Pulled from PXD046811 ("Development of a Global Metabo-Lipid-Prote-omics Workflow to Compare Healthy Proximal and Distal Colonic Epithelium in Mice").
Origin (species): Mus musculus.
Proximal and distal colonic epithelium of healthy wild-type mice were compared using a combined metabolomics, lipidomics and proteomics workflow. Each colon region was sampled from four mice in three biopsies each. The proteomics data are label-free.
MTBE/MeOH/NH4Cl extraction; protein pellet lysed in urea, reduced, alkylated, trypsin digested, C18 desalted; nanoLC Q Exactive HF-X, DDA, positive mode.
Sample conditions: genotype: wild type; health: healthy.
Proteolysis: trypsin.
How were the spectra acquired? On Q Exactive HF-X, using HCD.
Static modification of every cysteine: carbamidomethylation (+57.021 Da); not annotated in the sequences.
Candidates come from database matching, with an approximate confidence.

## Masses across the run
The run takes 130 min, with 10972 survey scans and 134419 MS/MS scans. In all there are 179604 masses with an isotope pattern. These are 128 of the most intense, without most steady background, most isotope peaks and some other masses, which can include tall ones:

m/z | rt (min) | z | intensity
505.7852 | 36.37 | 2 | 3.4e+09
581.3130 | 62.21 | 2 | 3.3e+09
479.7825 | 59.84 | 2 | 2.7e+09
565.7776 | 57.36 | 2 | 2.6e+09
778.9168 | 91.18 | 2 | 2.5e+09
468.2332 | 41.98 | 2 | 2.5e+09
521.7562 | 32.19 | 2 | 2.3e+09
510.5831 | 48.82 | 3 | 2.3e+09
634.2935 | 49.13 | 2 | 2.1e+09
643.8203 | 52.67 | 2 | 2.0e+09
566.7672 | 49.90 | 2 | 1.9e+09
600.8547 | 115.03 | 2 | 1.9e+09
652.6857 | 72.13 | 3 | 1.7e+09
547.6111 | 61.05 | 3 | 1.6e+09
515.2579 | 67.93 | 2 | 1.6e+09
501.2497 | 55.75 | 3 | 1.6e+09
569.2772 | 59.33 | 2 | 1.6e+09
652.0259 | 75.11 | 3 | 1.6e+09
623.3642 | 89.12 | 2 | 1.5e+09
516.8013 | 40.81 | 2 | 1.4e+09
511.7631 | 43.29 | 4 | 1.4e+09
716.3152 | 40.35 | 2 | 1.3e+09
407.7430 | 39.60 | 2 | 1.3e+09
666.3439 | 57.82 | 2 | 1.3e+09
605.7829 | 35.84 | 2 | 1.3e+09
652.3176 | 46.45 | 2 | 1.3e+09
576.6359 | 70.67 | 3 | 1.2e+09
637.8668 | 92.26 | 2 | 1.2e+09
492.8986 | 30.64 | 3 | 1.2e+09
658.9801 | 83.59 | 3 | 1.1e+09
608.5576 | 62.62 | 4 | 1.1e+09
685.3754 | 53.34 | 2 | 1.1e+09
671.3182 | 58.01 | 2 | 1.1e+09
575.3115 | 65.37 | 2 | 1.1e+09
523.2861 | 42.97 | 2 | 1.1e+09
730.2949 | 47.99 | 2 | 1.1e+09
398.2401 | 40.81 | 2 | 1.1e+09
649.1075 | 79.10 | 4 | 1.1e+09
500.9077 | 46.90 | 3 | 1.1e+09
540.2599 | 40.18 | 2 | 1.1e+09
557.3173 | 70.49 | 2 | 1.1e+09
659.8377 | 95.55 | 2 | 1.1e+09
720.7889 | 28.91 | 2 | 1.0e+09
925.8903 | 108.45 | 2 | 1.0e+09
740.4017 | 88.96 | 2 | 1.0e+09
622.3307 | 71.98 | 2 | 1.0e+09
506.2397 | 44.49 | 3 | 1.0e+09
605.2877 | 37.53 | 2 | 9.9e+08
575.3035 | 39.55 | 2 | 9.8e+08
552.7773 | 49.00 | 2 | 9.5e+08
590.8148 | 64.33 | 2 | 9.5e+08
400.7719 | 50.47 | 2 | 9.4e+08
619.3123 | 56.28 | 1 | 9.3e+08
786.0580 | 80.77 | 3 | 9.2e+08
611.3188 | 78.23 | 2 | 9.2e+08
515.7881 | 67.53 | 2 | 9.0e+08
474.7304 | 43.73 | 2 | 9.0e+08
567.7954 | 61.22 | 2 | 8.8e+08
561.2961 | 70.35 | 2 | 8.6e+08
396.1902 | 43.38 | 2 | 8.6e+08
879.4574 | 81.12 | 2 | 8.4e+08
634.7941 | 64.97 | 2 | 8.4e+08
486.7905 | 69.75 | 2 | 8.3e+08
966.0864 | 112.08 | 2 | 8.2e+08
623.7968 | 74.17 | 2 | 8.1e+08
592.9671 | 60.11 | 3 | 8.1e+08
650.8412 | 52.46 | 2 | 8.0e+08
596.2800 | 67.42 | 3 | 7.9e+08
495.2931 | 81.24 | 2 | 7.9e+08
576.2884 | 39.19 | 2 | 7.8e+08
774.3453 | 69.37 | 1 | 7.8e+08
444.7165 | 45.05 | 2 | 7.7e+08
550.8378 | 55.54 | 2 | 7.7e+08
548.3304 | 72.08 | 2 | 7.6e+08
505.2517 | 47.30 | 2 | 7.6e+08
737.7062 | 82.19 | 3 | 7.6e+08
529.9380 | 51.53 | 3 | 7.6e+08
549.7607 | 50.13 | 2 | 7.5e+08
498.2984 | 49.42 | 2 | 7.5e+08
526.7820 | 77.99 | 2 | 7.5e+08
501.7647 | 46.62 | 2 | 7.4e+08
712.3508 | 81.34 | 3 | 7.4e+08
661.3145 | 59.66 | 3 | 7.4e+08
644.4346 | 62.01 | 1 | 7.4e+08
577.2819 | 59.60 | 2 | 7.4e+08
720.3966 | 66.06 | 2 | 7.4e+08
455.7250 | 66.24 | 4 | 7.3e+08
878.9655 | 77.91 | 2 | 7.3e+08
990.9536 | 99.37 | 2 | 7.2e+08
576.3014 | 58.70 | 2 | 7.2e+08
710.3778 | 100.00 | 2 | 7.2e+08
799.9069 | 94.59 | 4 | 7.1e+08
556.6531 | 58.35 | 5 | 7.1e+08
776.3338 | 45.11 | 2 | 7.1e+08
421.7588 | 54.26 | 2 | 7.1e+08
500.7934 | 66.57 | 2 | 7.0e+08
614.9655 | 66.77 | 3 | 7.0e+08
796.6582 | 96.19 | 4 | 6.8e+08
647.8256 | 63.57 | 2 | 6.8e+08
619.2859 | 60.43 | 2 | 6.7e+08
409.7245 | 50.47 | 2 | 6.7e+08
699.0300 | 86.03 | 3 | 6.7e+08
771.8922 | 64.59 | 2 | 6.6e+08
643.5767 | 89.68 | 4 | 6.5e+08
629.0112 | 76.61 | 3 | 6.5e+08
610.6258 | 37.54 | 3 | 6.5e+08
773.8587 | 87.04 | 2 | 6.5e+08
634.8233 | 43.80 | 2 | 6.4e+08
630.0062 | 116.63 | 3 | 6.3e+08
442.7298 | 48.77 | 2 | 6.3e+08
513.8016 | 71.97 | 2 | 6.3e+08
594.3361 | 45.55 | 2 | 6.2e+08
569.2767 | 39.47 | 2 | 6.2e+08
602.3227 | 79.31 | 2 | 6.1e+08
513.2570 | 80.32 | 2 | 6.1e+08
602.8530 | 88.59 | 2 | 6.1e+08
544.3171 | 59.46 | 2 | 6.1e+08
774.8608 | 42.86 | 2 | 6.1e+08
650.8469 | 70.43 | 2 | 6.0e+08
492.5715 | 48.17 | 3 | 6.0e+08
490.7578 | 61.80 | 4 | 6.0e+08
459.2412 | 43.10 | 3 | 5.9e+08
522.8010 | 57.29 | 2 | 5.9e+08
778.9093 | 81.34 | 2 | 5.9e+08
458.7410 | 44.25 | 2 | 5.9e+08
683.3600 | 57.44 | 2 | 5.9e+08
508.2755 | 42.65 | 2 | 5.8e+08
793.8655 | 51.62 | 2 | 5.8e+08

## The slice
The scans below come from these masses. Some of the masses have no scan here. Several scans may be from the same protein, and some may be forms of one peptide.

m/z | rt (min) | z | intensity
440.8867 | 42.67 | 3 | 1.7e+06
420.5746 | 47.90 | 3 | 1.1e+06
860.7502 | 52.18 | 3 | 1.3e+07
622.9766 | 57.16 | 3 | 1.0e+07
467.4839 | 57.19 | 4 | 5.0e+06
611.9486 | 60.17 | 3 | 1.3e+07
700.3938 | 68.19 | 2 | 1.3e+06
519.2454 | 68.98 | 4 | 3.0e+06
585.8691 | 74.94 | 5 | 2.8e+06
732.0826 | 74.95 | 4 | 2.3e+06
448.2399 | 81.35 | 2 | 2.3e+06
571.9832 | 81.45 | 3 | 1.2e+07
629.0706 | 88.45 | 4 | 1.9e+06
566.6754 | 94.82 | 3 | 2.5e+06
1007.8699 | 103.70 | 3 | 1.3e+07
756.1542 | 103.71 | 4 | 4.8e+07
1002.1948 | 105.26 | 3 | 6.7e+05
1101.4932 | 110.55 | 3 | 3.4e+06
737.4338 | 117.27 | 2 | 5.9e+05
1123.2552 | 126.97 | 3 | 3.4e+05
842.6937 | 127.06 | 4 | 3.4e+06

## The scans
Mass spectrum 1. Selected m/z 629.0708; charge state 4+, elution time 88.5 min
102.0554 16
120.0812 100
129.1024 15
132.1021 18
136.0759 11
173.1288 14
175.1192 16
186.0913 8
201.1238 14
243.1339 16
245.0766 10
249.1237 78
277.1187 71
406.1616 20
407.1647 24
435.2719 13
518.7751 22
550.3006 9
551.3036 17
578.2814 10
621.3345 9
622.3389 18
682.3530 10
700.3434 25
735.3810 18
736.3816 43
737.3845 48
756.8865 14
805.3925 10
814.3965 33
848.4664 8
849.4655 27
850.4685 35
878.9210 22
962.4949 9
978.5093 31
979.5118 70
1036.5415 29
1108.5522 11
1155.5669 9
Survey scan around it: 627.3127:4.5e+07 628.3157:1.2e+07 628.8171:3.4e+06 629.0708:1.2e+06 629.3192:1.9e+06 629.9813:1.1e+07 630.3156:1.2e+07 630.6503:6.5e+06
Peak annotations: 682.3530 y5; 1036.5415 y9; 518.7751 y9++; 201.1238 b2 +IS; 129.1024 y1-H2O; 173.1288 a2; 102.0554 imm E; 120.0812 imm F; 136.0759 imm Y
Ranking:
* ISFELMREPCITPSGITYDRK, 0.60
* other, 0.40

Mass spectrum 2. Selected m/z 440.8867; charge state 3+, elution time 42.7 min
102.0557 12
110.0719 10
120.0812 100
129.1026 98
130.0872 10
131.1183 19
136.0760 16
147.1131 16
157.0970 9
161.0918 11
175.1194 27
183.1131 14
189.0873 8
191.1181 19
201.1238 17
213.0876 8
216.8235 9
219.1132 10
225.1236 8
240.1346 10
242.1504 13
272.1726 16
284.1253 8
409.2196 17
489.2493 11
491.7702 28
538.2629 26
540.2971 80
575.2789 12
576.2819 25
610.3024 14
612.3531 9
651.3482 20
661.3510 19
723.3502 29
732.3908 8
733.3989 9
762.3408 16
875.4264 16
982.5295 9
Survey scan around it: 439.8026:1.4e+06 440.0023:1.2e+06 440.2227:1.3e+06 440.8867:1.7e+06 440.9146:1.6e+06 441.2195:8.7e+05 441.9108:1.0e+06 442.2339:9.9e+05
Peak annotations: 147.1131 y1 +K; 576.2819 y4 +WNE; 762.3408 y6 +GE; 875.4264 y7 +L; 610.3024 y10++ +SEK; 189.0873 b2 +TS; 129.1026 y1-H2O; 130.0872 y1-NH3; 161.0918 a2; 102.0557 imm E
Ranking:
* TSEKLGEWNEK, 0.90

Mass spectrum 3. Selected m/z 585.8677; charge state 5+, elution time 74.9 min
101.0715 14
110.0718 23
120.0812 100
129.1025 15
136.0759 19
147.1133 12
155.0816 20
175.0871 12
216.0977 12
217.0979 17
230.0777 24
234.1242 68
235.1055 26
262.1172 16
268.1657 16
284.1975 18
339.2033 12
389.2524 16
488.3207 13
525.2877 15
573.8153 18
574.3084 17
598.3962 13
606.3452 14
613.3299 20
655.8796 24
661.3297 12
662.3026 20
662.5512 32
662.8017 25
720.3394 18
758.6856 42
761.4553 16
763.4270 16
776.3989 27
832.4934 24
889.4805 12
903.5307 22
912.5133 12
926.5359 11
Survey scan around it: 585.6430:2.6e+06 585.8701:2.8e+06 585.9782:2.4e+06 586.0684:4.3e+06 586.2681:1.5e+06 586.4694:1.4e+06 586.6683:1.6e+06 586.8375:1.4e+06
Peak annotations: 389.2524 y3 +TIR; 488.3207 y4 +V; 912.5133 y8; 525.2877 y9++ +H; 573.8153 y10++ +P; 720.3394 y18+++; 758.6856 y19+++ +D; 262.1172 b2 +NF; 234.1242 a2; 101.0715 imm Q; 110.0718 imm H; 120.0812 imm F
Ranking:
* NFQDFDCQEHDIETPHGMVHVTIR, 0.90

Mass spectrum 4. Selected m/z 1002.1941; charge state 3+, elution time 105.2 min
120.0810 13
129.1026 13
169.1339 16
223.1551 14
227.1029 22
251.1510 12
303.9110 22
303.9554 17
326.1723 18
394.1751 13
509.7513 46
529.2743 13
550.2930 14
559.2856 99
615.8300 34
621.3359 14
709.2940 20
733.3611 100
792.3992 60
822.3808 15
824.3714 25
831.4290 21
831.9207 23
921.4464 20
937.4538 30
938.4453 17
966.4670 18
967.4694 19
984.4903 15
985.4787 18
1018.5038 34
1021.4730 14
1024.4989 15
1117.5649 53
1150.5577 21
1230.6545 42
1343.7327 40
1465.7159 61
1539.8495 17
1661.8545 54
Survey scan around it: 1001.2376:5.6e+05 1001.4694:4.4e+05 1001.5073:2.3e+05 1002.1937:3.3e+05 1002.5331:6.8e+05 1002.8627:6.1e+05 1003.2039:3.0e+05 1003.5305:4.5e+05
Peak annotations: 824.3714 y9; 937.4538 y10 +I; 1150.5577 y12 +NV; 1465.7159 y15 +PAF; 733.3611 y15++; 1661.8545 y17 +PV; 831.4290 y17++; 251.1510 b2 +HI; 550.2930 b5 +ADL; 621.3359 b6 +A; 792.3992 b8 +GN; 1018.5038 b10 +PE; 509.7513 b10++; 1117.5649 b11 +V; 559.2856 b11++; 1230.6545 b12 +I; 615.8300 b12++; 1343.7327 b13 +L; 1539.8495 b15 +PV; 129.1026 y1-H2O; 227.1029 y2-NH3; 223.1551 a2; 326.1723 internal-PEV; 529.2743 internal-PAFNV; 120.0810 imm F
Ranking:
* HIADLAGNPEVILPVPAFNVINGGSHAGN[-17.0265]K, 0.30
* HIADLAGNPEVILPVPAFNVIN[-17.0265]GGSHAGNK, 0.10
* other, 0.60
Localization is not certain.

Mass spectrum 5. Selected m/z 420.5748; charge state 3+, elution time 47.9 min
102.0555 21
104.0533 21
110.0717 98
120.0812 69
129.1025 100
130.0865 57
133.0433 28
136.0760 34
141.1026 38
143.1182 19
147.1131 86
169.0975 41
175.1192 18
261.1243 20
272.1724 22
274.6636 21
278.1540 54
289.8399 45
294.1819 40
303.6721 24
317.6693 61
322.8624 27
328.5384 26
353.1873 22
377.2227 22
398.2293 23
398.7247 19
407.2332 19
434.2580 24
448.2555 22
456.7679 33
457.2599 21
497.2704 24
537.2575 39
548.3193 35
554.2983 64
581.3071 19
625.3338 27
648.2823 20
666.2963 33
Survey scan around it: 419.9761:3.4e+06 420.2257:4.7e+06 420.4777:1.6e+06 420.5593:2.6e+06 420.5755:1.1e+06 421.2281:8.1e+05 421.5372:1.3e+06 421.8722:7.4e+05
Peak annotations: 175.1192 y1 +R; 548.3193 y4 +PLY; 274.6636 y4++; 102.0555 imm E; 136.0760 imm Y
Ranking:
* AGAVEKGVPLYR, 0.30
* other, 0.70

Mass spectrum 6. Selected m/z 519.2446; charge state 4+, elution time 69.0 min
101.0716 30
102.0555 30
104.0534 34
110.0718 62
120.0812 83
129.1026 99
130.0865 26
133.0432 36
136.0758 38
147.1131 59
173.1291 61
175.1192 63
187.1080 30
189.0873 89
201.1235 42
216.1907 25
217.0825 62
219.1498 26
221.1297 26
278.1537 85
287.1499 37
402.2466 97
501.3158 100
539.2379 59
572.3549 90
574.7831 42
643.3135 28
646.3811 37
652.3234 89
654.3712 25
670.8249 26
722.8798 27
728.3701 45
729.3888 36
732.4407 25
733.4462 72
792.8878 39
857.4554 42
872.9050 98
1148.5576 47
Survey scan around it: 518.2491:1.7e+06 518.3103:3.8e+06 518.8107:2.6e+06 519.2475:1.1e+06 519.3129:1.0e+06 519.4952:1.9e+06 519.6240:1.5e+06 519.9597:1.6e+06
Peak annotations: 147.1131 y1 +K; 278.1537 y2 +M; 1148.5576 y9; 574.7831 y9++; 643.3135 y10++ +H; 728.3701 y12++ +AV; 792.8878 y13++ +E; 872.9050 y14++ +C; 201.1235 b2 +IS; 129.1026 y1-H2O; 130.0865 y1-NH3; 173.1291 a2; 102.0555 imm E; 104.0534 imm M; 110.0718 imm H; 133.0432 imm C(cam)
Ranking:
* ISECEAVHPVKNWMDMK, 0.99
Probably co-isolated: VFRLPEDQAVINR, 3+, precursor 519.62. Ions: 175.1192 y1; 402.2466 y3; 501.3158 y4; 572.3549 y5; 857.4554 b7

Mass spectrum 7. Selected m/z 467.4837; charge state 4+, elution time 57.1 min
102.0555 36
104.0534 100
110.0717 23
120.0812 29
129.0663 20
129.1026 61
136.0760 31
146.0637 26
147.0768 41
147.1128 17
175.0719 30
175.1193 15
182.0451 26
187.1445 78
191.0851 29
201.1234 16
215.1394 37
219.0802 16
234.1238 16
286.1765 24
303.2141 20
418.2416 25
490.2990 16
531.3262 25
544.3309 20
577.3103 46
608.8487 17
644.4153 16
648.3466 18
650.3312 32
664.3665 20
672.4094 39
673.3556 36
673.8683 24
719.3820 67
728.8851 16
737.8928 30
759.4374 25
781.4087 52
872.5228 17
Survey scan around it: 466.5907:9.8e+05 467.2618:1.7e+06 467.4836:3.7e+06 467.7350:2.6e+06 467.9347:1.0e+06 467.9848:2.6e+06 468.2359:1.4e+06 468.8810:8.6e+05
Peak annotations: 147.1128 y1 +K; 303.2141 y2 +R; 418.2416 y3 +D; 531.3262 y4 +L; 644.4153 y5 +L; 759.4374 y6 +D; 872.5228 y7 +I; 544.3309 y9++ +SK; 608.8487 y10++ +E; 737.8928 y12++ +EE; 781.4087 y13++ +S; 219.0802 b2 +MS; 129.1026 y1-H2O; 664.3665 y11-H2O++; 728.8851 y12-H2O++; 191.0851 a2; 102.0555 imm E; 104.0534 imm M
Ranking:
* MSSSEEESKIDLLDRK, 0.99

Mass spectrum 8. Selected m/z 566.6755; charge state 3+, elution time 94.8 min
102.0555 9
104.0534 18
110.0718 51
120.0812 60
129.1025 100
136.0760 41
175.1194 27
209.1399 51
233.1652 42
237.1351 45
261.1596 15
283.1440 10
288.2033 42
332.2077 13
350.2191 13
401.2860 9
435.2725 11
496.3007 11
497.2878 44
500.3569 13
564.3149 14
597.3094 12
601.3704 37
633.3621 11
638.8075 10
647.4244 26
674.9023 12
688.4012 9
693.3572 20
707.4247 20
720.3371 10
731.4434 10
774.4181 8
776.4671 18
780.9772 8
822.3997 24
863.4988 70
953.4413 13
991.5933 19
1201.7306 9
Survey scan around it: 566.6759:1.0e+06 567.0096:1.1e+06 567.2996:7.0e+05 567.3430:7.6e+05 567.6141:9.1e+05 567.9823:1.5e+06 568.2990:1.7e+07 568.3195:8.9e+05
Peak annotations: 175.1194 y1 +R; 288.2033 y2 +L; 401.2860 y3 +I; 500.3569 y4 +V; 647.4244 y5 +F; 776.4671 y6 +E; 863.4988 y7 +S; 991.5933 y8 +K; 496.3007 y8++; 1201.7306 y10 +PL; 601.3704 y10++; 674.9023 y11++ +F; 731.4434 y12++ +L; 780.9772 y13++ +V; 237.1351 b2 +HV; 350.2191 b3 +L; 497.2878 b4 +F; 707.4247 b6 +PL; 332.2077 b3-H2O; 209.1399 a2; 233.1652 internal-LF-CO; 261.1596 internal-LF; 102.0555 imm E; 110.0718 imm H; 120.0812 imm F
Ranking:
* HVLFPLKSEFVILR, 0.99
Probably co-isolated: IKDYLLMEEEFIR, 3+, precursor 566.96. Ions: 435.2725 y3; 564.3149 y4; 633.3621 b5; 693.3572 y5; 822.3997 y6; 953.4413 y7

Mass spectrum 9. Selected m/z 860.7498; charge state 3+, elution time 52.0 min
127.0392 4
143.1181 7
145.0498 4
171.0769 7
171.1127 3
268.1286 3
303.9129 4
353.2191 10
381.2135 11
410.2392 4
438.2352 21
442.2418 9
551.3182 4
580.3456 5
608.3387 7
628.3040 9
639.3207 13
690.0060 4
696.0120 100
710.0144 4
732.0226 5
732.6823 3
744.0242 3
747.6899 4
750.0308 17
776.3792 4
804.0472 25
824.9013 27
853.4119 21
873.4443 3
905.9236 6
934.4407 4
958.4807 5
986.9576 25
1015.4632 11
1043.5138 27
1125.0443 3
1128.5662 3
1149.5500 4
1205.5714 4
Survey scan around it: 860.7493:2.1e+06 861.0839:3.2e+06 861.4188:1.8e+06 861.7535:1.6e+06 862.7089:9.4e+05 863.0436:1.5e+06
Peak annotations: nothing assigned
Ranking: not identified

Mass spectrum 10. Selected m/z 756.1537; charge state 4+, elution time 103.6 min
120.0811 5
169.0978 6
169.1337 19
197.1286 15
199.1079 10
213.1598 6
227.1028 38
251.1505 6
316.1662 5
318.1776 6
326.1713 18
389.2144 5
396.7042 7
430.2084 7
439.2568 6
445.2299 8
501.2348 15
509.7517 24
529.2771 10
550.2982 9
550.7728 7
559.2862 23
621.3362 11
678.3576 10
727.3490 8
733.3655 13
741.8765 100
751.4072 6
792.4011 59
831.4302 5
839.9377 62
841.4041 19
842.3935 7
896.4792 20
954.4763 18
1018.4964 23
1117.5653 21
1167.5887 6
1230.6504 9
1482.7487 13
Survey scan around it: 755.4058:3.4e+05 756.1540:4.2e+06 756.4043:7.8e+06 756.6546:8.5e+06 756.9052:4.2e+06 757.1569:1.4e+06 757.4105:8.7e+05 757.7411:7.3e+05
Peak annotations: 318.1776 y3 +GNK; 389.2144 y4 +A; 727.3490 y8; 954.4763 y10 +IN; 1167.5887 y12 +NV; 1482.7487 y15 +PAF; 741.8765 y15++; 839.9377 y17++ +PV; 896.4792 y18++ +L; 251.1505 b2 +HI; 550.2982 b5 +ADL; 621.3362 b6 +A; 678.3576 b7 +G; 792.4011 b8 +N; 396.7042 b8++; 445.2299 b9++ +P; 1018.4964 b10 +E; 509.7517 b10++; 1117.5653 b11 +V; 559.2862 b11++; 1230.6504 b12 +I; 733.3655 y15-NH3++; 831.4302 y17-NH3++; 501.2348 b10-NH3++; 550.7728 b11-NH3++; 169.0978 internal-PA; 169.1337 internal-PV-CO; 197.1286 internal-PV; 199.1079 internal-PE-CO; 213.1598 internal-VI; 227.1028 internal-PE; 316.1662 internal-PAF; 326.1713 internal-PEV; 430.2084 internal-PAFN; 439.2568 internal-PEVI; 529.2771 internal-PAFNV; 120.0811 imm F
Ranking:
* HIADLAGNPEVILPVPAFNVINGGSHAGNK, 0.99

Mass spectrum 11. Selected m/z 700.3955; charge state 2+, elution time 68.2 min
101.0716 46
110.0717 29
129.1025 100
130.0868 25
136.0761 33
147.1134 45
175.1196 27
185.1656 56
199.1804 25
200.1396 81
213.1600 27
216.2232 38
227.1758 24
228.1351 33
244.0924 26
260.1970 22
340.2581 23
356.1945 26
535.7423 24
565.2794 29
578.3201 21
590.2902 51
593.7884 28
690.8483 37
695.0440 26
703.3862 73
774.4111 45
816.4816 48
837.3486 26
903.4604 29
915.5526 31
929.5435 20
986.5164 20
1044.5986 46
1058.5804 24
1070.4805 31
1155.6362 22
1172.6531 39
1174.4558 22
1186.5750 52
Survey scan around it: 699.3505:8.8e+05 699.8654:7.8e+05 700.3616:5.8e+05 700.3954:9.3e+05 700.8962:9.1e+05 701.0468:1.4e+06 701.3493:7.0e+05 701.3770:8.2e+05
Peak annotations: 147.1134 y1 +K; 260.1970 y2 +L; 816.4816 y7; 915.5526 y8 +V; 1044.5986 y9 +E; 1172.6531 y10 +Q; 228.1351 b2 +NL; 356.1945 b3 +Q; 129.1025 y1-H2O; 130.0868 y1-NH3; 1155.6362 y10-NH3; 578.3201 y10-NH3++; 200.1396 a2; 101.0716 imm Q
Ranking:
* NLQEVLGEEKLK, 0.99

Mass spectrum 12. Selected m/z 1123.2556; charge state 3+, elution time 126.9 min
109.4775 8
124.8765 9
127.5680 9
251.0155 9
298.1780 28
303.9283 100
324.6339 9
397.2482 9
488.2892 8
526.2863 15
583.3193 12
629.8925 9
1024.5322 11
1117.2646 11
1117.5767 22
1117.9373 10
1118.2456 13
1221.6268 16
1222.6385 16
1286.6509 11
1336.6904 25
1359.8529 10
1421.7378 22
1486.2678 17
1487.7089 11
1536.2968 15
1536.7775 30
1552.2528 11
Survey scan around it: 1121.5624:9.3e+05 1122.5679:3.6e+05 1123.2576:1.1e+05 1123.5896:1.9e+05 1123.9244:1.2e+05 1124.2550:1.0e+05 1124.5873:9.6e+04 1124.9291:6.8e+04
Peak annotations: 1221.6268 y21++; 1336.6904 y23++ +TE; 1421.7378 y25++ +GL; 1486.2678 y26++ +E; 298.1780 b3 +TPV; 397.2482 b4 +V; 526.2863 b5 +E; 583.3193 b6 +G; 1117.2646 precursor-H2O+++; 1117.5767 precursor-NH3+++
Ranking:
* TPVVEGLTEGEEEELRAELAKVEEEIVTLR, 0.60
* other, 0.40

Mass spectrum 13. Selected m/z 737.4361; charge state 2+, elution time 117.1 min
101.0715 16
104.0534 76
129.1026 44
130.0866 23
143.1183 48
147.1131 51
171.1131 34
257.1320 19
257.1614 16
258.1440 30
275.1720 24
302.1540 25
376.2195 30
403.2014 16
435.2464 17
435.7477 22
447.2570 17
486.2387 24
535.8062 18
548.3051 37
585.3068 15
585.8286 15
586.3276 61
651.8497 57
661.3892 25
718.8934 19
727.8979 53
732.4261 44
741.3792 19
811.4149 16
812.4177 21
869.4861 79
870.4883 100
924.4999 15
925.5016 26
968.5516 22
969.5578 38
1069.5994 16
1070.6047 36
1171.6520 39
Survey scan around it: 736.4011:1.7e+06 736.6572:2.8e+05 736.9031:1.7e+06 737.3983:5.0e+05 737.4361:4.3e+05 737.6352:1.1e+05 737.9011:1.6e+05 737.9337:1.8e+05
Peak annotations: nothing assigned
Ranking: unidentified

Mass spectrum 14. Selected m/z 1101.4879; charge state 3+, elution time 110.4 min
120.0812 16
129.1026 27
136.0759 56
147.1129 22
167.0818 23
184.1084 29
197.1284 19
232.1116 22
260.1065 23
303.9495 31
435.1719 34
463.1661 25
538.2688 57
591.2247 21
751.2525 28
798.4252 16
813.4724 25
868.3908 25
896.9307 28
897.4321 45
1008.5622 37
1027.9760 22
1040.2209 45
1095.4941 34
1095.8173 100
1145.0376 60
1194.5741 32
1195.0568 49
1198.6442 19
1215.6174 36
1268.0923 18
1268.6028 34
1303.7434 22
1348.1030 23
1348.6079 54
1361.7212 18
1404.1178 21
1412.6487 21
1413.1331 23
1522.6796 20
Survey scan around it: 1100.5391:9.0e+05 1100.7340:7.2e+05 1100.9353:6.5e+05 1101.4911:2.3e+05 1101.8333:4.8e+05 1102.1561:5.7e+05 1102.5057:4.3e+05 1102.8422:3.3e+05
Peak annotations: 147.1129 y1 +K; 538.2688 y4 +PYM; 868.3908 y7 +SNE; 896.9307 y15++; 1027.9760 y17++ +FD; 1145.0376 y19++ +SF; 1194.5741 y20++ +V; 1268.0923 y21++ +F; 1348.1030 y22++ +C; 260.1065 b2 +QM; 129.1026 y1-H2O; 463.1661 b4-NH3; 591.2247 b5-NH3; 751.2525 b6-NH3; 232.1116 a2; 1095.4941 precursor-H2O+++; 1095.8173 precursor-NH3+++; 120.0812 imm F; 136.0759 imm Y; 897.4321 y15++ 13C; 1268.6028 y21++ 13C; 1348.6079 y22++ 13C
Ranking:
* QMGYQCFVSFFDLRDPSQIDSNEPYMK, 0.90

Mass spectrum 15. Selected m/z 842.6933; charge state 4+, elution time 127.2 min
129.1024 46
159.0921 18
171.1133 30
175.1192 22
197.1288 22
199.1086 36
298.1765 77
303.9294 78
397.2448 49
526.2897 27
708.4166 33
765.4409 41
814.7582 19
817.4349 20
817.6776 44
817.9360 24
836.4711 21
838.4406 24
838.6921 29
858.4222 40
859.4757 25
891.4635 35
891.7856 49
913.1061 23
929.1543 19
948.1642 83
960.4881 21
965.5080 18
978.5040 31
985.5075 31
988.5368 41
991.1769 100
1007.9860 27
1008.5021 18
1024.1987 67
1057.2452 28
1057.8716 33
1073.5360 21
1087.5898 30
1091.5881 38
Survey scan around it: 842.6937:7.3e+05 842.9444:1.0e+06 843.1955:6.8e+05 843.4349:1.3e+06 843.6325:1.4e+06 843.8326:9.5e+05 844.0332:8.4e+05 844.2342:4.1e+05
Peak annotations: 175.1192 y1 +R; 859.4757 y7; 988.5368 y8 +E; 1087.5898 y9 +V; 814.7582 y21+++; 891.4635 y23+++ +TE; 929.1543 y24+++ +L; 948.1642 y25+++ +G; 991.1769 y26+++ +E; 1024.1987 y27+++ +V; 817.4349 y29++++ +PV; 199.1086 b2 +TP; 298.1765 b3 +V; 397.2448 b4 +V; 526.2897 b5 +E; 965.5080 b10-H2O; 171.1133 a2; 838.4406 precursor-NH3++++; 197.1288 internal-PV; 838.6921 precursor-NH3++++ 13C
Ranking:
* TPVVEGLTEGEEEELRAELAKVEEEIVTLR, 0.90
Probably co-isolated: KYSVWIGGSILASLSTFQQMWISKQEYDEAGPSIVHR, 5+, precursor 843.23. Ions: 708.4166 y6; 765.4409 y7; 836.4711 y8; 978.5040 b9; 1091.5881 b10

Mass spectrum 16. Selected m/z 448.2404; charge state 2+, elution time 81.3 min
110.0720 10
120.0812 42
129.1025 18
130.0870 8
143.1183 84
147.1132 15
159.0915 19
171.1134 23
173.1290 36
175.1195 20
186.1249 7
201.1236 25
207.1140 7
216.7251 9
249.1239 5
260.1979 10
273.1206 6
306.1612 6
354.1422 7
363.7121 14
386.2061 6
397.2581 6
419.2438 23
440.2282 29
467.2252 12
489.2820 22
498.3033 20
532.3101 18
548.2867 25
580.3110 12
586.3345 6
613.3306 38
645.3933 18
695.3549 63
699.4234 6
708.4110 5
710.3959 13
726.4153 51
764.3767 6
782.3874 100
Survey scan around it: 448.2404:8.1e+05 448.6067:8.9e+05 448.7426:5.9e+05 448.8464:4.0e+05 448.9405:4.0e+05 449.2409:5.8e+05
Peak annotations: 175.1195 y1 +R; 306.1612 y2 +M; 419.2438 y3 +L; 548.2867 y4 +E; 695.3549 y5 +F; 782.3874 y6 +S; 201.1236 b2 +IS; 764.3767 y6-H2O; 173.1290 a2; 120.0812 imm F
Ranking:
* ISFELMR, 0.99
Probably co-isolated: NVKFPILSANIK, 3+, precursor 448.61. Ions: 147.1132 y1; 260.1979 y2; 489.2820 b4; 532.3101 y5; 586.3345 b5; 645.3933 y6; 699.4234 b6

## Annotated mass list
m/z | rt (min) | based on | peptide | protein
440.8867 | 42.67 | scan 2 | TSEKLGEWNEK | Tpd52l2
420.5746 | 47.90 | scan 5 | AGAVEKGVPLYR (only a guess) | Eno1, if the peptide is right
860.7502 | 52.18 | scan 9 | unknown | -
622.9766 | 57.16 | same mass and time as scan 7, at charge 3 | MSSSEEESKIDLLDRK | Yars1
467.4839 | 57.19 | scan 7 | MSSSEEESKIDLLDRK | Yars1
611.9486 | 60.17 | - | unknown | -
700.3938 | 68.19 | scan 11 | NLQEVLGEEKLK | Yars1
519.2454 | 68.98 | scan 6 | ISECEAVHPVKNWMDMK | Mlycd
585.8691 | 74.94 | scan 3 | NFQDFDCQEHDIETPHGMVHVTIR | Ndrg3
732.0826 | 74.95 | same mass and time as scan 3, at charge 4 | NFQDFDCQEHDIETPHGMVHVTIR | Ndrg3
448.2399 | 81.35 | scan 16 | ISFELMR | Stub1
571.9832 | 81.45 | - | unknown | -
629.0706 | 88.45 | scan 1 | ISFELMREPCITPSGITYDRK (uncertain) | Stub1, if the peptide is right
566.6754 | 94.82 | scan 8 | HVLFPLKSEFVILR | Yars1
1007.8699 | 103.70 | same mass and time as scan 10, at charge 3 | HIADLAGNPEVILPVPAFNVINGGSHAGNK | Eno1
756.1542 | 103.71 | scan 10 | HIADLAGNPEVILPVPAFNVINGGSHAGNK | Eno1
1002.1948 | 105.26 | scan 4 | HIADLAGNPEVILPVPAFNVINGGSHAGN[-17.0265]K (only a guess) | Eno1, if the peptide is right
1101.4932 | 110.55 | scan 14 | QMGYQCFVSFFDLRDPSQIDSNEPYMK | Eif3i
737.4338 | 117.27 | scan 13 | unknown | -
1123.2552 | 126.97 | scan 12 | TPVVEGLTEGEEEELRAELAKVEEEIVTLR (uncertain) | Tpd52l2, if the peptide is right
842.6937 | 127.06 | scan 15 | TPVVEGLTEGEEEELRAELAKVEEEIVTLR | Tpd52l2

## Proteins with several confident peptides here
- Scans 2 and 15: 2 peptides of Tumor protein D54 (Tpd52l2, Q9CYZ2). These scans cover residues 35-64 and 109-119 of its 220 residues. Scan 12 may belong here too.
- Scans 7, 8 and 11: 3 peptides of Tyrosine--tRNA ligase, cytoplasmic (Yars1, Q91WQ3). These scans cover residues 17-28, 223-238 and 266-279 of its 528 residues.